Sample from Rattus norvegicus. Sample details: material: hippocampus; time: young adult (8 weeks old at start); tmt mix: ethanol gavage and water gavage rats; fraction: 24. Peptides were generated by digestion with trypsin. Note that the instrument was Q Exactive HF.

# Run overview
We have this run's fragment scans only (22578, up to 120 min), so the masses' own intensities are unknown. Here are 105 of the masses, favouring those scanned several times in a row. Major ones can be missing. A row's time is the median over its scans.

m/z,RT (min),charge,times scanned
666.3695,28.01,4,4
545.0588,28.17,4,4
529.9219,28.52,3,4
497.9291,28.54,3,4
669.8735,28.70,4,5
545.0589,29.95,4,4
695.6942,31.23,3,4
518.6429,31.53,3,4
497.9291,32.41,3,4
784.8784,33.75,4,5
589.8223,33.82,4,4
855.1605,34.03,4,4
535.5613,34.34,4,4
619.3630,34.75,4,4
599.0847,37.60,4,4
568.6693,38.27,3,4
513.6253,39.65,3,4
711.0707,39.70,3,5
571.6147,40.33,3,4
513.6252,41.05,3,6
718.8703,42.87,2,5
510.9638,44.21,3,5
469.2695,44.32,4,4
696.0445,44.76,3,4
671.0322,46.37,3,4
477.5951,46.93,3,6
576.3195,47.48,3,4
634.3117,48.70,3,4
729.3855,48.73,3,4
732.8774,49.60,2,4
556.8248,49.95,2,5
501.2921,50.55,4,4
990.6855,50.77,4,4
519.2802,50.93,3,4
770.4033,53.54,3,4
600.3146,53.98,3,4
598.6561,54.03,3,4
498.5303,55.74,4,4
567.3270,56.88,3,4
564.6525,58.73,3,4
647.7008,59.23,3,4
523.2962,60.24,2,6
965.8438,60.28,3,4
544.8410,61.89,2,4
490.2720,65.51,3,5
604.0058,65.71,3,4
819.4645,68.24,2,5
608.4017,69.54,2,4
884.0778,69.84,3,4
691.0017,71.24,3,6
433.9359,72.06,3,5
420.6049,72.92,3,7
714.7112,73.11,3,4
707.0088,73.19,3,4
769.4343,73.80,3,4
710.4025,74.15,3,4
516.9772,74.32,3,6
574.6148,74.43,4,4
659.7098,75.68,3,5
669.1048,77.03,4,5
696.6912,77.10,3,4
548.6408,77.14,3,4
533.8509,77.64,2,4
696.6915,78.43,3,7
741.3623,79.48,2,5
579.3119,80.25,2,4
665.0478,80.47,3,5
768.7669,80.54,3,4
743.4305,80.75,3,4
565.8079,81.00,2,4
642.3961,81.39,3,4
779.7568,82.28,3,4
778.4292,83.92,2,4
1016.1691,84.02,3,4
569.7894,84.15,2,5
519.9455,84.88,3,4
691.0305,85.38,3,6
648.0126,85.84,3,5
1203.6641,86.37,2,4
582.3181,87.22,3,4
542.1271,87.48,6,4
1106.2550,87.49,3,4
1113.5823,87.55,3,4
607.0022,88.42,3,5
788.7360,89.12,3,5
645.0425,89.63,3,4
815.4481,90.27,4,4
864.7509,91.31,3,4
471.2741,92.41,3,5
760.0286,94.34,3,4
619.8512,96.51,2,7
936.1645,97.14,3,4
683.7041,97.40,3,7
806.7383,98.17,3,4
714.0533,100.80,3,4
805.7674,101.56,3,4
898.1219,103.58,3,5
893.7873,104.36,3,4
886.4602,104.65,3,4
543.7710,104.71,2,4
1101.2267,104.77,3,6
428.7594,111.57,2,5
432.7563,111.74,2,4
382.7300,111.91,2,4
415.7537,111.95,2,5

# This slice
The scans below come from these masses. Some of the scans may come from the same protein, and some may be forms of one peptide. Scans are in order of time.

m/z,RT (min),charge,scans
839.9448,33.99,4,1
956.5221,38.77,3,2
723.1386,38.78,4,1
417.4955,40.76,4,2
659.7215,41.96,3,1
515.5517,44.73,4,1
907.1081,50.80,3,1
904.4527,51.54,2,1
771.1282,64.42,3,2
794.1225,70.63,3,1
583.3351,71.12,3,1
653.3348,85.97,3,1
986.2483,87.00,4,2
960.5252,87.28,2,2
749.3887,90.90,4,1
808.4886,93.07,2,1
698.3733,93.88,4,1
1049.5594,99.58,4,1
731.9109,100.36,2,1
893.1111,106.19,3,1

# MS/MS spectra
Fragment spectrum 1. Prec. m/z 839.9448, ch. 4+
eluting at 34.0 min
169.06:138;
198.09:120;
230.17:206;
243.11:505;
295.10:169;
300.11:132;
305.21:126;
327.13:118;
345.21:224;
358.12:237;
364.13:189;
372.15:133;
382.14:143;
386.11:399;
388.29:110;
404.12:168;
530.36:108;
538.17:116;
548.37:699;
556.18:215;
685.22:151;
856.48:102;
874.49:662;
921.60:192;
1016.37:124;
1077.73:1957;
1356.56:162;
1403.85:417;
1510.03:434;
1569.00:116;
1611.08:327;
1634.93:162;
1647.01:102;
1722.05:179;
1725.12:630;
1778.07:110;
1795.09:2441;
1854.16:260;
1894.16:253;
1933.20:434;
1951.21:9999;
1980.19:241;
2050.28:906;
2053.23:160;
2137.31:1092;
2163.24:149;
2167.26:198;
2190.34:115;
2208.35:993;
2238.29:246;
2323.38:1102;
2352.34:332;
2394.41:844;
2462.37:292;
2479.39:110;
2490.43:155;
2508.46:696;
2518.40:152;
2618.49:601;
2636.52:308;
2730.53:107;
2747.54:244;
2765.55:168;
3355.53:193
Proposed peptide: EGGC[+57.0215]STEQNADASVPENTK[+304.2071]PK[+304.2071]PK[+304.2071]
Chance of being right: 0.99
Not ruled out: none
Source protein: Jouberin (Ahi1, Q6DTM3)
Annotation: 548.37 y(2), 1077.73 y(4), 1510.03 y(5), 1611.08 y(6), 1725.12 y(7), 1854.16 y(8), 1951.21 y(9), 2050.28 y(10), 2137.31 y(11), 2208.35 y(12), 2323.38 y(13), 2394.41 y(14), 2508.46 y(15), 2636.52 y(16), 2765.55 y(17), 404.12 b(4), 530.36 y(2)-H2O, 1933.20 y(9)-H2O, 2190.34 y(12)-H2O, 2490.43 y(15)-H2O, 2618.49 y(16)-H2O, 2747.54 y(17)-H2O, 169.06 b(2)-H2O, 386.11 b(4)-H2O, 1016.37 b(10)-H2O, 243.11 QN internal, 372.15 EQN internal, 874.49 PENTK[+304.2071] internal, 305.21 whole tag

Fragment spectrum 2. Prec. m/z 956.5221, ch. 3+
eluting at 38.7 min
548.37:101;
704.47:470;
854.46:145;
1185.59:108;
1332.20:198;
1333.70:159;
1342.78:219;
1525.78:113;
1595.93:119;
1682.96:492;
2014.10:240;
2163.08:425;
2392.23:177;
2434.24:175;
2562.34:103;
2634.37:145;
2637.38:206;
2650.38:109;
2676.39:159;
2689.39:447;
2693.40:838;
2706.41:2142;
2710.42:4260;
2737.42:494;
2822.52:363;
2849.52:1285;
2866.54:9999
Proposed peptide: [+304.2071]-GLSYETTESPRPVGQAADRPK[+304.2071]
Chance of being right: 0.90
Not ruled out: none
Source protein: Reticulon-1 (Rtn1, Q64548)
Annotation: 548.37 y(2), 704.47 y(3), 1342.78 y(10), 1595.93 y(12), 1682.96 y(13), 2014.10 y(16), 854.46 b(5), 1185.59 b(8), 1525.78 b(11)

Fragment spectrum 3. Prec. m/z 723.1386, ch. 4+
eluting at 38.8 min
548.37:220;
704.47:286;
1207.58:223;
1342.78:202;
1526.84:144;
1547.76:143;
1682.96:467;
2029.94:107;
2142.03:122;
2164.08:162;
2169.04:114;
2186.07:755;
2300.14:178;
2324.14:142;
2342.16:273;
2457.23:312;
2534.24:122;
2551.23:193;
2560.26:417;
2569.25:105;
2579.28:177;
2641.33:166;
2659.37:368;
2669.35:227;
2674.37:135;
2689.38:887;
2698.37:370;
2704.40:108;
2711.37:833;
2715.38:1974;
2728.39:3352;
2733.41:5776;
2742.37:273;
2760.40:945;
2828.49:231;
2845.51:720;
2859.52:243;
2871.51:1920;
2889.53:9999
Proposed peptide: [+304.2071]-GLSYETTESPRPVGQAADRPK[+304.2071] with a sodium ion in place of a proton (+21.982 Da) (unlocalised)
Chance of being right: 0.40
Not ruled out: none
Source protein: Reticulon-1 (Rtn1, Q64548), if the peptide is right
Annotation: 548.37 y(2), 704.47 y(3), 1342.78 y(10), 1682.96 y(13), 1207.58 b(8), 1547.76 b(11), 2186.07 b(18), 2342.16 b(19), 2169.04 b(18)-NH3, 2324.14 b(19)-H2O, 2889.53 precursor

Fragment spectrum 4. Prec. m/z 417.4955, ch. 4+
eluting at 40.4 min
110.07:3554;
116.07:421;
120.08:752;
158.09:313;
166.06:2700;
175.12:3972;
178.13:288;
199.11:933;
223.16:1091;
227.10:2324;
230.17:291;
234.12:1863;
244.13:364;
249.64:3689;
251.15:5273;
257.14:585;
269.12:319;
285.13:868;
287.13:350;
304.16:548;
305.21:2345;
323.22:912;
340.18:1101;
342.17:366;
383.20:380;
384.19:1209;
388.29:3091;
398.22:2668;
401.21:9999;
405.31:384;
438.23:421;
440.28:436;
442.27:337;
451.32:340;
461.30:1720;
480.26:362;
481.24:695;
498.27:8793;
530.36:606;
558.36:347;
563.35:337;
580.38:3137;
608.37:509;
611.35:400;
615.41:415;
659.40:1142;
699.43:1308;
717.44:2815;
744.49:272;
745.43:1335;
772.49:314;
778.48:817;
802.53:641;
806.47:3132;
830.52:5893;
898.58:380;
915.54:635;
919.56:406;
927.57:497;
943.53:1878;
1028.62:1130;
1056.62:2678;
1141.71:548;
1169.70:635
Proposed peptide: IHFK[+304.2071]PELPPER
Chance of being right: 0.99
Not ruled out: none
Source protein: Amine oxidase [flavin-containing] A (Maoa, P21396)
Annotation: 175.12 y(1), 304.16 y(2), 401.21 y(3), 498.27 y(4), 249.64 y(4)++, 611.35 y(5), 251.15 b(2), 398.22 b(3), 830.52 b(4), 927.57 b(5), 1056.62 b(6), 1169.70 b(7), 158.09 y(1)-NH3, 287.13 y(2)-NH3, 383.20 y(3)-H2O, 384.19 y(3)-NH3, 480.26 y(4)-H2O, 481.24 y(4)-NH3, 223.16 a(2), 802.53 a(4), 1028.62 a(6), 1141.71 a(7), 199.11 PE-CO internal, 227.10 PE internal, 257.14 HF-CO internal, 285.13 HF internal, 530.36 K[+304.2071]P internal, 580.38 FK[+304.2071] internal, 659.40 K[+304.2071]PE internal, 717.44 HFK[+304.2071] internal, 772.49 K[+304.2071]PEL internal, 806.47 FK[+304.2071]PE internal, 110.07 immonium H, 120.08 immonium F, 305.21 whole tag

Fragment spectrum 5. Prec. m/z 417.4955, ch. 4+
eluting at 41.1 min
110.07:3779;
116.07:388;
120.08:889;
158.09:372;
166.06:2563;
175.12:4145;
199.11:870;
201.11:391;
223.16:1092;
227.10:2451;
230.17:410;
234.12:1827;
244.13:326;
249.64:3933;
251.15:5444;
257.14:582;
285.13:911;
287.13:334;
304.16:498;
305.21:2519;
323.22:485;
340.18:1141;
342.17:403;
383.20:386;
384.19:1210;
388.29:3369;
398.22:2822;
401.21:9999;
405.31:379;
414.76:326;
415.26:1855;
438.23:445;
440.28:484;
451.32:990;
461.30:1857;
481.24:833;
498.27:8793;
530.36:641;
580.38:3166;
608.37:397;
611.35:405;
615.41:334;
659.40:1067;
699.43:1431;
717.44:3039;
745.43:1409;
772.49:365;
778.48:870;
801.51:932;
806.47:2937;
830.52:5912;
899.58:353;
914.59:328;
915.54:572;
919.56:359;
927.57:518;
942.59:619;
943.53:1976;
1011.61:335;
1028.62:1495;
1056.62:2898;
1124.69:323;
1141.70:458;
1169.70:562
Same precursor as scan 4. The peaks in common include scan 4's b(6), b(7), y(1), y(2), y(3), y(4), y(4)++ and y(5).
Proposed peptide: IHFK[+304.2071]PELPPER
Chance of being right: 0.99
Not ruled out: none
Source protein: Amine oxidase [flavin-containing] A (Maoa, P21396)
Annotation: 175.12 y(1), 304.16 y(2), 401.21 y(3), 201.11 y(3)++, 498.27 y(4), 249.64 y(4)++, 611.35 y(5), 251.15 b(2), 398.22 b(3), 830.52 b(4), 927.57 b(5), 1056.62 b(6), 1169.70 b(7), 158.09 y(1)-NH3, 287.13 y(2)-NH3, 383.20 y(3)-H2O, 384.19 y(3)-NH3, 481.24 y(4)-NH3, 223.16 a(2), 899.58 a(5), 1028.62 a(6), 1141.70 a(7), 199.11 PE-CO internal, 227.10 PE internal, 257.14 HF-CO internal, 285.13 HF internal, 530.36 K[+304.2071]P internal, 580.38 FK[+304.2071] internal, 659.40 K[+304.2071]PE internal, 717.44 HFK[+304.2071] internal, 772.49 K[+304.2071]PEL internal, 806.47 FK[+304.2071]PE internal, 110.07 immonium H, 120.08 immonium F, 305.21 whole tag

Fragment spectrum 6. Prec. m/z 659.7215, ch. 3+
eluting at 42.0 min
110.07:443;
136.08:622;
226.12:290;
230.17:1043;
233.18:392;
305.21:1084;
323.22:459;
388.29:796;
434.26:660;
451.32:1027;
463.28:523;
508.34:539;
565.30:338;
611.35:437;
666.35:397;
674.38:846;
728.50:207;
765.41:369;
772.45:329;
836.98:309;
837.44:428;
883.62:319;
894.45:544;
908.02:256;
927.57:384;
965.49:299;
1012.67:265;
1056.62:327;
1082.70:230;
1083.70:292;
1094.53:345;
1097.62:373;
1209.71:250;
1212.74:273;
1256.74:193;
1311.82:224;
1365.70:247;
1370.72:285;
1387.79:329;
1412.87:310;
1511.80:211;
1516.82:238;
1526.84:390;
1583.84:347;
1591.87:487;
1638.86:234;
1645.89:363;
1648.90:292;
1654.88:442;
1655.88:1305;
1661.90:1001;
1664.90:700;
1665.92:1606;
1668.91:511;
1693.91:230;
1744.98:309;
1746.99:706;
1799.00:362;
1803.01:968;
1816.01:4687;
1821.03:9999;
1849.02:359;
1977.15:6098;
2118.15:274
Proposed peptide: [+304.2071]-EMTVEAEK[+304.2071]K[+304.2071]
Chance of being right: 0.90
Not ruled out: none
Source protein: Ankyrin repeat and IBR domain-containing protein 1 (Ankib1, D4A731)
Annotation: 451.32 y(1), 883.62 y(2), 1012.67 y(3), 1083.70 y(4), 1212.74 y(5), 1311.82 y(6), 1412.87 y(7), 772.45 y(8)++, 434.26 b(1), 565.30 b(2), 666.35 b(3), 765.41 b(4), 894.45 b(5), 965.49 b(6), 1094.53 b(7), 1526.84 b(8), 1977.15 precursor, 305.21 whole tag

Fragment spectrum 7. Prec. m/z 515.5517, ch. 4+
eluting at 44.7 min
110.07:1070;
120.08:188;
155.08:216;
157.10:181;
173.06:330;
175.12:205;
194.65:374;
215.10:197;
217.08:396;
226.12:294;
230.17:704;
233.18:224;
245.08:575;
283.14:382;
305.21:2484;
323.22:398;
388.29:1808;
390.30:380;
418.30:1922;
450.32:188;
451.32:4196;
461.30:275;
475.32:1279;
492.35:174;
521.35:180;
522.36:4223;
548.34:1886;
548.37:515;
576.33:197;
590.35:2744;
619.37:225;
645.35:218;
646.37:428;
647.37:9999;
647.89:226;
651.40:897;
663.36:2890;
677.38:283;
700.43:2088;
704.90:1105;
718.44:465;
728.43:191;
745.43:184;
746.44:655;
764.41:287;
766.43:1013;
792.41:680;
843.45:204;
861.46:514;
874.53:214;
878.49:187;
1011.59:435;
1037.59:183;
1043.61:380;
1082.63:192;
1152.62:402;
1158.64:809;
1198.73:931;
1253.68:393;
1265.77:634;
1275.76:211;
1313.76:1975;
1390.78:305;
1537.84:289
Proposed peptide: [+304.2071]-LGDGVDK[+304.2071]DEAK[+304.2071]
Chance of being right: 0.99
Not ruled out: none
Source protein: Cytochrome c oxidase assembly factor 7 (Coa7, A6JYU7)
Annotation: 451.32 y(1), 522.36 y(2), 651.40 y(3), 766.43 y(4), 1198.73 y(5), 1313.76 y(6), 418.30 b(1), 475.32 b(2), 590.35 b(3), 647.37 b(4), 746.44 b(5), 861.46 b(6), 704.90 b(8)++, 1537.84 b(9), 728.43 b(5)-H2O, 843.45 b(6)-H2O, 1275.76 b(7)-H2O, 1390.78 b(8)-H2O, 390.30 a(1), 619.37 a(4), 718.44 a(5), 157.10 GV internal, 173.06 GD internal, 215.10 VD internal, 217.08 DE-CO internal, 245.08 DE internal, 548.34 DK[+304.2071] internal, 663.36 DK[+304.2071]D internal, 677.38 K[+304.2071]DE internal, 792.41 DK[+304.2071]DE internal, 305.21 whole tag

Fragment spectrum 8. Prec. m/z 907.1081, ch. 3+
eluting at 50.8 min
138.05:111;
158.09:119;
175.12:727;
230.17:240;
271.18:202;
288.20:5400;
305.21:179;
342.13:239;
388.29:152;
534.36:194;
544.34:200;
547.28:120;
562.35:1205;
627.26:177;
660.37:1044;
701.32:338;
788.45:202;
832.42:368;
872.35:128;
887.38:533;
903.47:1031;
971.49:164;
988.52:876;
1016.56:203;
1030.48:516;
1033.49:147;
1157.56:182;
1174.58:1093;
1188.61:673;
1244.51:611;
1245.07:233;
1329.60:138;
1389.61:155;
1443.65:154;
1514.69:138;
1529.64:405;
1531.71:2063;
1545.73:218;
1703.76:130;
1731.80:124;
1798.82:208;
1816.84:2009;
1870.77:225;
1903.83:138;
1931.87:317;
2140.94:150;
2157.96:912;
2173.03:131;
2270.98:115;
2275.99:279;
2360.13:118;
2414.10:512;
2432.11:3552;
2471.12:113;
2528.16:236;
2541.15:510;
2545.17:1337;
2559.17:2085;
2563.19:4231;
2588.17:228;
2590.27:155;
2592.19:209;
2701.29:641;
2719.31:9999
Proposed peptide: [+42.0106]-SK[+304.2071]PEDLGDANGDADRGDLSGDLR
Chance of being right: 0.99
Not ruled out: none
Source protein: Acyl-coenzyme A thioesterase 8 (Acot8, Q8VHK0)
Annotation: 175.12 y(1), 288.20 y(2), 547.28 y(5), 660.37 y(6), 832.42 y(8), 988.52 y(9), 1174.58 y(11), 1531.71 y(15), 1703.76 y(17), 1816.84 y(18), 1931.87 y(19), 2157.96 y(21), 2590.27 y(22), 562.35 b(2), 788.45 b(4), 903.47 b(5), 1016.56 b(6), 1188.61 b(8), 1545.73 b(12), 1731.80 b(14), 1030.48 b(17)++, 2173.03 b(18), 2432.11 b(21), 158.09 y(1)-NH3, 271.18 y(2)-NH3, 971.49 y(9)-NH3, 1157.56 y(11)-NH3, 1329.60 y(13)-NH3, 1443.65 y(14)-NH3, 1514.69 y(15)-NH3, 1798.82 y(18)-H2O, 2140.94 y(21)-NH3, 544.34 b(2)-H2O, 2414.10 b(21)-H2O, 2528.16 b(22)-NH3, 534.36 a(2), 2719.31 precursor, 342.13 PED internal, 627.26 PEDLGD internal, 305.21 whole tag

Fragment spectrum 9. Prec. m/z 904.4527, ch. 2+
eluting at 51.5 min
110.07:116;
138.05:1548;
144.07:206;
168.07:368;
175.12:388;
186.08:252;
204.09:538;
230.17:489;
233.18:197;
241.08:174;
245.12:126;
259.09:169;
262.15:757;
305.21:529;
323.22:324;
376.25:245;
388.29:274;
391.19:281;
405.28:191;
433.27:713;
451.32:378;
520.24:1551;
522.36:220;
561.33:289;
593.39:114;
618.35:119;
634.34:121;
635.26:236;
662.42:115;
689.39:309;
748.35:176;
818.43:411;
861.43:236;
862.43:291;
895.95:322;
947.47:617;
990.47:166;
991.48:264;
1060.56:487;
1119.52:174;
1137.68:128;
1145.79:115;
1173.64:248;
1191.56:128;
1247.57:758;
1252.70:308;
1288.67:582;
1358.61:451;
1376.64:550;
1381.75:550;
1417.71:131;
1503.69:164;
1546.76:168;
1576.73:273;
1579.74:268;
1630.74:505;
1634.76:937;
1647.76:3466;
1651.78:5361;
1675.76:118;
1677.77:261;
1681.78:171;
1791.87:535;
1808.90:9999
Proposed peptide: [+304.2071]-QQGAEELLDEESR
Chance of being right: 0.99
Not ruled out: none
Source protein: Coiled-coil domain-containing protein 93 (Ccdc93, Q5BJT7)
Annotation: 175.12 y(1), 262.15 y(2), 391.19 y(3), 520.24 y(4), 635.26 y(5), 748.35 y(6), 861.43 y(7), 990.47 y(8), 1119.52 y(9), 1247.57 y(11), 433.27 b(1), 561.33 b(2), 618.35 b(3), 689.39 b(4), 818.43 b(5), 947.47 b(6), 1060.56 b(7), 1173.64 b(8), 1288.67 b(9), 1417.71 b(10), 1546.76 b(11), 245.12 y(2)-NH3, 1358.61 y(12)-NH3, 405.28 a(1), 305.21 whole tag

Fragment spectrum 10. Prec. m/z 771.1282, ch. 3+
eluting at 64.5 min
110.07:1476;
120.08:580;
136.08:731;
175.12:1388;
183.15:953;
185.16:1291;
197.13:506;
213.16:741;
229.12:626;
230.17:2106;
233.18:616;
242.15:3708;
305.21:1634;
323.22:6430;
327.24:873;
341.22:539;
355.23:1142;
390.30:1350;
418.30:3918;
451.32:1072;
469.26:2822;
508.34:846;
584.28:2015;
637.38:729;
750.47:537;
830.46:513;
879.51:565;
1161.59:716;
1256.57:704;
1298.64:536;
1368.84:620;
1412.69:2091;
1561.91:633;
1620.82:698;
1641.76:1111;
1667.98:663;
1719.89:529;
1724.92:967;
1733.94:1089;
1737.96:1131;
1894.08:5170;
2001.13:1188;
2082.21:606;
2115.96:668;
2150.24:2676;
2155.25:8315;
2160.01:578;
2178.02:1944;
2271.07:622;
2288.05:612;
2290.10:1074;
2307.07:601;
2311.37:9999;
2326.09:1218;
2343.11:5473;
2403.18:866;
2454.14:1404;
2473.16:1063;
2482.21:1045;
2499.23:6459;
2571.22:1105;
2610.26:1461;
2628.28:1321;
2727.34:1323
Proposed peptide: [+304.2071]-LPEGELGK[+304.2071]EIEGK[+304.2071]
Chance of being right: 0.99
Not ruled out: none
Source protein: Eukaryotic translation initiation factor 5A (Eif5a2, G3V7J7)
Annotation: 451.32 y(1), 508.34 y(2), 637.38 y(3), 750.47 y(4), 879.51 y(5), 1368.84 y(7), 1667.98 y(10), 1894.08 y(12), 418.30 b(1), 830.46 b(5), 1561.91 b(9), 390.30 a(1), 2311.37 precursor, 305.21 whole tag

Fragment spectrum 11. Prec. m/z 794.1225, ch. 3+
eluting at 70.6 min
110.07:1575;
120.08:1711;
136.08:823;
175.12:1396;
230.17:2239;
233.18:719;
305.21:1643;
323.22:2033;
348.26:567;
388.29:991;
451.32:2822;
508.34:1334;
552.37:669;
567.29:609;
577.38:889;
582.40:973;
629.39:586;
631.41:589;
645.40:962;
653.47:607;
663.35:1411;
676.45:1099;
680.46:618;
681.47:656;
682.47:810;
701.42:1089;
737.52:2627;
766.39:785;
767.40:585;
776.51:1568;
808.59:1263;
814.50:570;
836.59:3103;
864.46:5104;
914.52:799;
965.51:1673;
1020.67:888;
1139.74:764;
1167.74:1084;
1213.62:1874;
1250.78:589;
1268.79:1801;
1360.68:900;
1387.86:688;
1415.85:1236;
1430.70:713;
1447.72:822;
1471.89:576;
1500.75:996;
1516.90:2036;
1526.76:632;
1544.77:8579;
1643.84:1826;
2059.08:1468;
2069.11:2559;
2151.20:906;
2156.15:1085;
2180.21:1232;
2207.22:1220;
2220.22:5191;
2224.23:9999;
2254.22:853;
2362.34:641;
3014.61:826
Proposed peptide: [+304.2071]-K[+304.2071]VPSFTFTPTVTYQR
Chance of being right: 0.99
Not ruled out: none
Source protein: Roundabout homolog 1 (Robo1, O55005)
Annotation: 175.12 y(1), 567.29 y(4), 767.40 y(6), 864.46 y(7), 965.51 y(8), 1213.62 y(10), 1360.68 y(11), 1447.72 y(12), 1544.77 y(13), 1643.84 y(14), 737.52 b(1), 836.59 b(2), 1020.67 b(4), 1167.74 b(5), 1268.79 b(6), 1415.85 b(7), 1516.90 b(8), 1430.70 y(12)-NH3, 1526.76 y(13)-H2O, 1250.78 b(6)-H2O, 808.59 a(2), 1139.74 a(5), 1387.86 a(7), 120.08 immonium F, 136.08 immonium Y, 305.21 whole tag

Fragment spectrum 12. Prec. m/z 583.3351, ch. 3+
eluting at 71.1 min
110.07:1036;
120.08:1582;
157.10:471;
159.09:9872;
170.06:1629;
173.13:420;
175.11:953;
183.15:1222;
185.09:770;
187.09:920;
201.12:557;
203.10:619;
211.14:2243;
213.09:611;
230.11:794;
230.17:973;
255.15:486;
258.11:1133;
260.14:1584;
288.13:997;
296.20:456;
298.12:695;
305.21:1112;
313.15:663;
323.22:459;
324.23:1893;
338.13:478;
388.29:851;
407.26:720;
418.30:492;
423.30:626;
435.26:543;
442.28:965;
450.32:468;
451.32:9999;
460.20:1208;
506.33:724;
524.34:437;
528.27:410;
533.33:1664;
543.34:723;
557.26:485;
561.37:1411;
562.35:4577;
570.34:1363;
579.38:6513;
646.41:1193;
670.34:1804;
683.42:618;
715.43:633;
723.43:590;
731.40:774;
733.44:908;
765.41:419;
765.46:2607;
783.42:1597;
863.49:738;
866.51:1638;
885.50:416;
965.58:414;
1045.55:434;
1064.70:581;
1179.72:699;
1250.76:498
Proposed peptide: [+304.2071]-LDLSENSLQAVPR as its M+2 isotope
Chance of being right: 0.85
Not ruled out: none
Source protein: Slit homolog 1 protein (Slit1, O88279)
Annotation: 442.28 y(4), 570.34 y(5), 683.42 y(6), 418.30 b(1), 533.33 b(2), 646.41 b(3), 733.44 b(4), 255.15 y(2)-NH3, 715.43 b(4)-H2O, 1045.55 b(7)-H2O, 305.21 whole tag

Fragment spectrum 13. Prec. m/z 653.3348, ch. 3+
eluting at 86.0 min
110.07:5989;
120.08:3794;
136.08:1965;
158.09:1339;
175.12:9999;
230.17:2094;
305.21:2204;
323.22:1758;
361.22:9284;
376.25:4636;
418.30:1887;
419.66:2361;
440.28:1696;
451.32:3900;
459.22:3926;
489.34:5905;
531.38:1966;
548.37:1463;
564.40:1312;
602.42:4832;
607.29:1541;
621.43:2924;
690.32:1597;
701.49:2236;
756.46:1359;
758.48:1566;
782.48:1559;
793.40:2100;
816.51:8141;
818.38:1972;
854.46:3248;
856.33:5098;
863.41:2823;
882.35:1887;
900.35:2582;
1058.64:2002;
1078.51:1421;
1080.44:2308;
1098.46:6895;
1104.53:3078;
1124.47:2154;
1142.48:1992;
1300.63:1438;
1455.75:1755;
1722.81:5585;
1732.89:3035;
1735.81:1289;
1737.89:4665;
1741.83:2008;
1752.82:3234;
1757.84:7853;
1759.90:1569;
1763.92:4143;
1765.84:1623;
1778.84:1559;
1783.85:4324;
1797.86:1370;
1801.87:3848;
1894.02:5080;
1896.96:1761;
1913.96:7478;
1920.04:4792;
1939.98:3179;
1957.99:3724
Proposed peptide: not identified

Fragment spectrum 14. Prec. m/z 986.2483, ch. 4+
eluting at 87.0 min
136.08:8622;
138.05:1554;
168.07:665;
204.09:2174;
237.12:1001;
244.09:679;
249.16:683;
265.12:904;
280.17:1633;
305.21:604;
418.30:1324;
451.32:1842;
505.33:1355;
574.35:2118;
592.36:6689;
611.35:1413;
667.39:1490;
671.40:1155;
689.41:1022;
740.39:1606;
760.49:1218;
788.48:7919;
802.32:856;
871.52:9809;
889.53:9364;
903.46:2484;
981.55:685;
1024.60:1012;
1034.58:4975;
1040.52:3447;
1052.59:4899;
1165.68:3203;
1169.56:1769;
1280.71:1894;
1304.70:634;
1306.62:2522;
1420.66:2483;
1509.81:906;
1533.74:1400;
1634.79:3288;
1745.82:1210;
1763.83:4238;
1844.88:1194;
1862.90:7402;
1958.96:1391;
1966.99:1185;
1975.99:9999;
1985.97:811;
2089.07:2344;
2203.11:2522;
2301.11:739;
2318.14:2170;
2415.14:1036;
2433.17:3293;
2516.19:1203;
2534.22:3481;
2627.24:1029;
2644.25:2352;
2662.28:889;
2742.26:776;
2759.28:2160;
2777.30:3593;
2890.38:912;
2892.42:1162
Proposed peptide: [+304.2071]-LSSPVTYIDQTDDNIIVETLNHEHYEC[+57.0215]K[+304.2071]
Chance of being right: 0.99
Not ruled out: none
Source protein: Amine oxidase [flavin-containing] A (Maoa, P21396)
Annotation: 451.32 y(1), 611.35 y(2), 740.39 y(3), 903.46 y(4), 1040.52 y(5), 1169.56 y(6), 1306.62 y(7), 1420.66 y(8), 1533.74 y(9), 1634.79 y(10), 1763.83 y(11), 1862.90 y(12), 1975.99 y(13), 2089.07 y(14), 2203.11 y(15), 2318.14 y(16), 2433.17 y(17), 2534.22 y(18), 2662.28 y(19), 2777.30 y(20), 2890.38 y(21), 418.30 b(1), 505.33 b(2), 592.36 b(3), 689.41 b(4), 788.48 b(5), 889.53 b(6), 1052.59 b(7), 1165.68 b(8), 1280.71 b(9), 1509.81 b(11), 1966.99 b(15), 1745.82 y(11)-H2O, 1844.88 y(12)-H2O, 1958.96 y(13)-NH3, 2301.11 y(16)-NH3, 2415.14 y(17)-H2O, 2516.19 y(18)-H2O, 2644.25 y(19)-H2O, 2759.28 y(20)-H2O, 574.35 b(3)-H2O, 671.40 b(4)-H2O, 871.52 b(6)-H2O, 1034.58 b(7)-H2O, 760.49 a(5), 1024.60 a(7), 237.12 TY-CO internal, 244.09 DQ internal, 265.12 TY internal, 136.08 immonium Y, 305.21 whole tag

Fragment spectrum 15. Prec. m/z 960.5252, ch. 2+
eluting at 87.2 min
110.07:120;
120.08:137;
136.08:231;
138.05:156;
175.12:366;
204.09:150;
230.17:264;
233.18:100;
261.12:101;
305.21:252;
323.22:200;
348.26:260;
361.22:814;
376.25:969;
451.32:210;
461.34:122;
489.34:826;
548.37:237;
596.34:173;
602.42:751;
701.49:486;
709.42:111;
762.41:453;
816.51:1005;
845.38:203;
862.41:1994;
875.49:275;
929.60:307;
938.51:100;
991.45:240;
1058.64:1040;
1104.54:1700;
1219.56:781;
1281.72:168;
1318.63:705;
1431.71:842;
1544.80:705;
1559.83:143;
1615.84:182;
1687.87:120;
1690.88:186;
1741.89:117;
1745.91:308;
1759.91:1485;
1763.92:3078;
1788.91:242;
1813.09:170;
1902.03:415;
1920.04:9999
Proposed peptide: [+304.2071]-AILVDLEPGTMDSVR
Chance of being right: 0.99
Not ruled out: none
Source protein: Tubulin beta-5 chain (Tubb5, P69897) (or a close relative)
Annotation: 175.12 y(1), 361.22 y(3), 862.41 y(8), 991.45 y(9), 1104.54 y(10), 1219.56 y(11), 1318.63 y(12), 1431.71 y(13), 1544.80 y(14), 376.25 b(1), 489.34 b(2), 602.42 b(3), 701.49 b(4), 816.51 b(5), 929.60 b(6), 1058.64 b(7), 1559.83 b(12), 845.38 y(8)-NH3, 348.26 a(1), 461.34 a(2), 1920.04 precursor, 305.21 whole tag

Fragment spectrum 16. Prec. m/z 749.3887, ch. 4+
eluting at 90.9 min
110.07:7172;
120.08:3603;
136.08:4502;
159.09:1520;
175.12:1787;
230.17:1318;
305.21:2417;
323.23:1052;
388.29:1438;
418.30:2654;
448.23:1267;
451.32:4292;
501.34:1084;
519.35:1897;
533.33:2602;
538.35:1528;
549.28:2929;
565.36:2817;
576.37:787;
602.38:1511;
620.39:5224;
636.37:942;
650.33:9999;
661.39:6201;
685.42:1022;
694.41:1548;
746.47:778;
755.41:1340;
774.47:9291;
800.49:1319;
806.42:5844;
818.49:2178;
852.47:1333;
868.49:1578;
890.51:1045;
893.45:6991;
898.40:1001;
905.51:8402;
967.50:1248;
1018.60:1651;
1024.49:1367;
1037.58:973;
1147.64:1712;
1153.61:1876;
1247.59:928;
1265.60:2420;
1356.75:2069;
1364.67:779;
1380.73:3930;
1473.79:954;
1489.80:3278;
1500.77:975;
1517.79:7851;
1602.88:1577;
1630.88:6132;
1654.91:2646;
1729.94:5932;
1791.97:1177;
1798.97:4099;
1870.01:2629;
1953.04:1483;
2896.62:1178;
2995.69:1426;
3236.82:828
Proposed peptide: [+304.2071]-LTTPTYGDLNHLVSAT[-18.0106]MSGVTTC[+57.0215]LR
Chance of being right: 0.60
Not ruled out: [+304.2071]-LTTPTYGDLNHLVS[-18.0106]ATMSGVTTC[+57.0215]LR 0.30
These differ only in where the modification sits.
Source protein: Tubulin beta-5 chain (Tubb5, P69897) (or a close relative)
Annotation (top candidate): 175.12 y(1), 448.23 y(3), 549.28 y(4), 650.33 y(5), 806.42 y(7), 893.45 y(8), 1024.49 y(9), 1265.60 y(12), 1364.67 y(13), 418.30 b(1), 519.35 b(2), 620.39 b(3), 818.49 b(5), 1153.61 b(8), 1380.73 b(10), 1517.79 b(11), 1630.88 b(12), 1729.94 b(13), 1247.59 y(12)-H2O, 501.34 b(2)-H2O, 602.38 b(3)-H2O, 800.49 b(5)-H2O, 1500.77 b(11)-NH3, 1798.97 b(14)-H2O, 1870.01 b(15)-H2O, 1953.04 b(16)-H2O, 1489.80 a(11), 1602.88 a(12), 110.07 immonium H, 136.08 immonium Y, 305.21 whole tag

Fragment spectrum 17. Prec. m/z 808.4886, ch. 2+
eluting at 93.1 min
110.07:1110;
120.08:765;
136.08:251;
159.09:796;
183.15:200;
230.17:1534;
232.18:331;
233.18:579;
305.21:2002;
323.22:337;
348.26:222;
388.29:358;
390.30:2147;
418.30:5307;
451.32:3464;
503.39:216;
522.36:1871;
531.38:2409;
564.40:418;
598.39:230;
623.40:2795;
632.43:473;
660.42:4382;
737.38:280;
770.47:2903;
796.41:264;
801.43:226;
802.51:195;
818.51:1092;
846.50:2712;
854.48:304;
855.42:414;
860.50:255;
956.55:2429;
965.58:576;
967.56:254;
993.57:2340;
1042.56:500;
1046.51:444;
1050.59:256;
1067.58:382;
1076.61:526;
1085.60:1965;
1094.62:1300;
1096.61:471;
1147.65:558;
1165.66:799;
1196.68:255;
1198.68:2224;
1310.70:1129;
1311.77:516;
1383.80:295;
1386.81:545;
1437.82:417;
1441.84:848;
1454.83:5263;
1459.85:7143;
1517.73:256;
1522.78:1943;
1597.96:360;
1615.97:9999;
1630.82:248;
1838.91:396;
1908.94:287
Proposed peptide: [+304.2071]-IIEWFTAK[+304.2071]
Chance of being right: 0.99
Not ruled out: none
Source protein: Ectonucleotide pyrophosphatase/phosphodiesterase family member 5 (Enpp5, P84039)
Annotation: 451.32 y(1), 522.36 y(2), 623.40 y(3), 770.47 y(4), 956.55 y(5), 1085.60 y(6), 1198.68 y(7), 418.30 b(1), 531.38 b(2), 660.42 b(3), 846.50 b(4), 993.57 b(5), 1094.62 b(6), 1165.66 b(7), 1067.58 y(6)-H2O, 1076.61 b(6)-H2O, 1147.65 b(7)-H2O, 390.30 a(1), 503.39 a(2), 632.43 a(3), 818.51 a(4), 965.58 a(5), 1615.97 precursor, 120.08 immonium F, 159.09 immonium W, 305.21 whole tag
Likely also present: [+304.2071]-QVGQHIEVDPDWEAAIAIQMQLK[+304.2071], charge 4, m/z 807.69; its peaks: 564.40 y(2), 854.48 b(5), 967.56 b(6), 1096.61 b(7), 1310.70 b(9), 1522.78 b(11), 1908.94 b(14)

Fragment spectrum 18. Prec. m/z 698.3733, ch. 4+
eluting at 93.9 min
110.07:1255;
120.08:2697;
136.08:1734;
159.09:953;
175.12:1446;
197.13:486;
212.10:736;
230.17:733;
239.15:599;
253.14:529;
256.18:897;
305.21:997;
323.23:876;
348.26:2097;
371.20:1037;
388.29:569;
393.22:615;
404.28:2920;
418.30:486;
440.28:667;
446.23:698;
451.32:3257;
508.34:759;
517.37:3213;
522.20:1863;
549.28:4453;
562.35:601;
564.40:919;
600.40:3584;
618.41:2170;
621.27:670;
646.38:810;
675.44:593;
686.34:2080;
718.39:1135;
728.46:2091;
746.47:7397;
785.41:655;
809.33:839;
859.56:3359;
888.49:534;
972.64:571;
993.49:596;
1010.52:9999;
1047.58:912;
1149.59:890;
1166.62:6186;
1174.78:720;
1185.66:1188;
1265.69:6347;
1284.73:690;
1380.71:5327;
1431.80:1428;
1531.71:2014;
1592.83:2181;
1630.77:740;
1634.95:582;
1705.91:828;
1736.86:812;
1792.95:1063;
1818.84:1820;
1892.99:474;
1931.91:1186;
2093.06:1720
Proposed peptide: [+304.2071]-VLTQLLGMVC[+47.9847]DVRPQVHPNYR
Chance of being right: 0.85
Not ruled out: none
Source protein: V-type proton ATPase subunit G (Atp6v1g2, F7EMR7)
Annotation: 175.12 y(1), 549.28 y(4), 686.34 y(5), 785.41 y(6), 1010.52 y(8), 1166.62 y(9), 1265.69 y(10), 1380.71 y(11), 1531.71 y(12), 1630.77 y(13), 1818.84 y(15), 1931.91 y(16), 404.28 b(1), 517.37 b(2), 618.41 b(3), 746.47 b(4), 859.56 b(5), 972.64 b(6), 993.49 y(8)-NH3, 1149.59 y(9)-NH3, 600.40 b(3)-H2O, 728.46 b(4)-H2O, 212.10 PN internal, 256.18 VR internal, 371.20 DVR internal, 522.20 C[+47.9847]DVR internal, 110.07 immonium H, 136.08 immonium Y, 305.21 whole tag

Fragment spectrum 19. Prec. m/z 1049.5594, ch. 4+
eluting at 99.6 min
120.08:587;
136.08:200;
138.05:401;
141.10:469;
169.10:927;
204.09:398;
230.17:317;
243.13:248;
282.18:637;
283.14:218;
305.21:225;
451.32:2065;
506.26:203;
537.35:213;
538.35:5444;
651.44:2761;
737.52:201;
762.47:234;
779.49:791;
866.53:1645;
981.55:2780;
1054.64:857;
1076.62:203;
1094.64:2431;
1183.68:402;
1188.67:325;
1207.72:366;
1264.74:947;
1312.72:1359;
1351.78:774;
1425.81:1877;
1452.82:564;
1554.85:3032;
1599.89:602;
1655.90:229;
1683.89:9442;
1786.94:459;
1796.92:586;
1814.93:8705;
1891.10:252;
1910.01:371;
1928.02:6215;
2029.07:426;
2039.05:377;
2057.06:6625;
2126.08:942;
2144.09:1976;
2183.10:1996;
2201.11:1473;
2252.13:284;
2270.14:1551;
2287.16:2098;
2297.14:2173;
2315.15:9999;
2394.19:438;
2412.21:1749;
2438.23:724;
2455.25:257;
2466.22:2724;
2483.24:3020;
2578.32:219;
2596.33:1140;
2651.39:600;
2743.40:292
Proposed peptide: [+304.2071]-K[+304.2071]TTDEELEEMLESGNPAIFTSGIIDSQISK[+304.2071]
Chance of being right: 0.99
Not ruled out: none
Source protein: Syntaxin-3 (Stx3, Q08849)
Annotation: 451.32 y(1), 538.35 y(2), 651.44 y(3), 779.49 y(4), 866.53 y(5), 981.55 y(6), 1094.64 y(7), 1207.72 y(8), 1264.74 y(9), 1351.78 y(10), 1452.82 y(11), 1599.89 y(12), 737.52 b(1), 1054.64 b(4), 1183.68 b(5), 1312.72 b(6), 1425.81 b(7), 1554.85 b(8), 1683.89 b(9), 1814.93 b(10), 1928.02 b(11), 2057.06 b(12), 2144.09 b(13), 2201.11 b(14), 2315.15 b(15), 2412.21 b(16), 2483.24 b(17), 2596.33 b(18), 2743.40 b(19), 762.47 y(4)-NH3, 1076.62 y(7)-H2O, 1796.92 b(10)-H2O, 1910.01 b(11)-H2O, 2039.05 b(12)-H2O, 2126.08 b(13)-H2O, 2183.10 b(14)-H2O, 2297.14 b(15)-H2O, 2394.19 b(16)-H2O, 2466.22 b(17)-NH3, 2578.32 b(18)-H2O, 1655.90 a(9), 1786.94 a(10), 2029.07 a(12), 2287.16 a(15), 2455.25 a(17), 141.10 PA-CO internal, 169.10 PA internal, 243.13 EL internal, 282.18 PAI internal, 283.14 NPA internal, 120.08 immonium F, 305.21 whole tag

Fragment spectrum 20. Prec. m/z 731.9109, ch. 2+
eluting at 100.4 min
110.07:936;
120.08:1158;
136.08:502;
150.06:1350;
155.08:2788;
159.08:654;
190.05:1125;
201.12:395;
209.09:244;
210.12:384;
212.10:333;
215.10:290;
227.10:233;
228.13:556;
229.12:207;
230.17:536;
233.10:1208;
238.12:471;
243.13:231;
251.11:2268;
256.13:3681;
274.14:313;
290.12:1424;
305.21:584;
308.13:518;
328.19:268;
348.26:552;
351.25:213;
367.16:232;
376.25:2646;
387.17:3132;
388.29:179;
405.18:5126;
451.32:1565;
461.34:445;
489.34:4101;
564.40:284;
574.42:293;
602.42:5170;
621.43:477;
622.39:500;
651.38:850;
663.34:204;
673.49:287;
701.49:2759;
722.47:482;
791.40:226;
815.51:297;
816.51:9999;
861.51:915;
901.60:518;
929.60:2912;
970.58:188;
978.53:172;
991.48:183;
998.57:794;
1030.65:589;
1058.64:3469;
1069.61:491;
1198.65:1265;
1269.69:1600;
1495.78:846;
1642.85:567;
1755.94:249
Compared with scan 15, the neutral mass is about 457.23 Da lighter. The peaks in common include that scan's b(1), b(2), b(3), b(4), b(5), b(6) and b(7). Shifted by that mass: that scan's y(8) to 405.18 (y(4) here).
Proposed peptide: [+304.2071]-AILVDLEPGTM
Chance of being right: 0.99
Not ruled out: none
Source protein: Tubulin beta-5 chain (Tubb5, P69897) (or a close relative)
Annotation: 150.06 y(1), 251.11 y(2), 308.13 y(3), 405.18 y(4), 376.25 b(1), 489.34 b(2), 602.42 b(3), 701.49 b(4), 816.51 b(5), 929.60 b(6), 1058.64 b(7), 233.10 y(2)-H2O, 290.12 y(3)-H2O, 387.17 y(4)-H2O, 348.26 a(1), 461.34 a(2), 574.42 a(3), 673.49 a(4), 901.60 a(6), 1030.65 a(7), 155.08 PG internal, 159.08 GT internal, 201.12 DL-CO internal, 209.09 EP-H2O internal, 215.10 VD internal, 227.10 EP internal, 229.12 DL internal, 238.12 PGT-H2O internal, 243.13 LE internal, 256.13 PGT internal, 328.19 LVD internal, 305.21 whole tag

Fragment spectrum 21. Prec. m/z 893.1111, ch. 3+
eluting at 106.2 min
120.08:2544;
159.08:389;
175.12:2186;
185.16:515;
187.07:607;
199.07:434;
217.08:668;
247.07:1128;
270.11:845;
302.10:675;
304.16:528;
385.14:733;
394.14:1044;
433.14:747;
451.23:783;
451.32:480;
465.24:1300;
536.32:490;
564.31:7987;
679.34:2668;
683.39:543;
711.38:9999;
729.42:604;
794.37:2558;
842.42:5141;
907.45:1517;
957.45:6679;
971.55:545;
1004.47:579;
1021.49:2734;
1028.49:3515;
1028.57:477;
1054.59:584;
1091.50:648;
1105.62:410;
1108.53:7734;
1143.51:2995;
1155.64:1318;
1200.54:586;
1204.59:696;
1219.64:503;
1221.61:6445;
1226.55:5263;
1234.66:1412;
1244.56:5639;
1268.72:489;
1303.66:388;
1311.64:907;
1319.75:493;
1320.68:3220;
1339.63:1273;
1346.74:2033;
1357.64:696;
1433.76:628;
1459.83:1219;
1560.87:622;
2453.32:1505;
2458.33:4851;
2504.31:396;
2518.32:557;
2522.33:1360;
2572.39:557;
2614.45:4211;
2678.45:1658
Proposed peptide: [+304.2071]-C[+57.0215]VFMDADTLVLSNIDDLFER
Chance of being right: 0.99
Not ruled out: none
Source protein: Glycogenin-1 (Gyg1, O08730)
Annotation: 175.12 y(1), 304.16 y(2), 451.23 y(3), 679.34 y(5), 794.37 y(6), 907.45 y(7), 1021.49 y(8), 1108.53 y(9), 1221.61 y(10), 1320.68 y(11), 1433.76 y(12), 465.24 b(1), 564.31 b(2), 711.38 b(3), 842.42 b(4), 957.45 b(5), 1028.49 b(6), 1143.51 b(7), 1244.56 b(8), 1357.64 b(9), 1004.47 y(8)-NH3, 1091.50 y(9)-NH3, 1204.59 y(10)-NH3, 1303.66 y(11)-NH3, 1226.55 b(8)-H2O, 1339.63 b(9)-H2O, 536.32 a(2), 683.39 a(3), 159.08 DA-CO internal, 187.07 DA internal, 199.07 DT-H2O internal, 217.08 DT internal, 247.07 MD internal, 302.10 DAD internal, 394.14 FMD internal, 433.14 MDAD internal, 120.08 immonium F

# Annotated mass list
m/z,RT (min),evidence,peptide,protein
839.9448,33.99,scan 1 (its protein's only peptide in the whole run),EGGC[+57.0215]STEQNADASVPENTK[+304.2071]PK[+304.2071]PK[+304.2071],Ahi1 (rests on one peptide)
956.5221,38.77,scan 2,[+304.2071]-GLSYETTESPRPVGQAADRPK[+304.2071],Rtn1
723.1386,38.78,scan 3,"[+304.2071]-GLSYETTESPRPVGQAADRPK[+304.2071] plus a sodium ion in place of a proton (+21.982 Da), site not determined (only a guess)","Rtn1, if the peptide is right"
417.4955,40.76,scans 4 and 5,IHFK[+304.2071]PELPPER,Maoa
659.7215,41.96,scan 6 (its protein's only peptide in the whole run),[+304.2071]-EMTVEAEK[+304.2071]K[+304.2071],Ankib1 (rests on one peptide)
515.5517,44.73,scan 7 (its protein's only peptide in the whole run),[+304.2071]-LGDGVDK[+304.2071]DEAK[+304.2071],Coa7 (rests on one peptide)
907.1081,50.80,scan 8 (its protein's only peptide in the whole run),[+42.0106]-SK[+304.2071]PEDLGDANGDADRGDLSGDLR,Acot8 (rests on one peptide)
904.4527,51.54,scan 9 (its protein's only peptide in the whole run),[+304.2071]-QQGAEELLDEESR,Ccdc93 (rests on one peptide)
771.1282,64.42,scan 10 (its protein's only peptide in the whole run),[+304.2071]-LPEGELGK[+304.2071]EIEGK[+304.2071],Eif5a2 (rests on one peptide)
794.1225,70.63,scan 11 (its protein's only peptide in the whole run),[+304.2071]-K[+304.2071]VPSFTFTPTVTYQR,Robo1 (rests on one peptide)
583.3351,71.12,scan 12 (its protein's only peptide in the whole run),[+304.2071]-LDLSENSLQAVPR as its M+2 isotope,Slit1 (rests on one peptide)
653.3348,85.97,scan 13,unlabelled,-
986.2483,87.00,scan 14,[+304.2071]-LSSPVTYIDQTDDNIIVETLNHEHYEC[+57.0215]K[+304.2071],Maoa
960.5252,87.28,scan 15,[+304.2071]-AILVDLEPGTMDSVR,Tubb5 (or a close relative)
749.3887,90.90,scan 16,[+304.2071]-LTTPTYGDLNHLVSAT[-18.0106]MSGVTTC[+57.0215]LR (site uncertain),Tubb5 (or a close relative)
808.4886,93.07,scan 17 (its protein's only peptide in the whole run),[+304.2071]-IIEWFTAK[+304.2071],Enpp5 (rests on one peptide)
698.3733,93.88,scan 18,[+304.2071]-VLTQLLGMVC[+47.9847]DVRPQVHPNYR,Atp6v1g2
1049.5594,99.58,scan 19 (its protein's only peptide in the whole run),[+304.2071]-K[+304.2071]TTDEELEEMLESGNPAIFTSGIIDSQISK[+304.2071],Stx3 (rests on one peptide)
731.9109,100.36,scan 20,[+304.2071]-AILVDLEPGTM,Tubb5 (or a close relative)
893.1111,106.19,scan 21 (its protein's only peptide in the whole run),[+304.2071]-C[+57.0215]VFMDADTLVLSNIDDLFER,Gyg1 (rests on one peptide)

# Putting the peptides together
- Scans 4, 5 and 14: 2 peptides of Amine oxidase [flavin-containing] A (Maoa, P21396). These scans cover residues 240-267 and 281-291 of its 526 residues.
- Scans 15, 16 and 20: 3 peptides of Tubulin beta-5 chain (Tubb5, P69897). These scans cover residues 63-77 and 217-241 of its 444 residues. Each could also come from a close relative.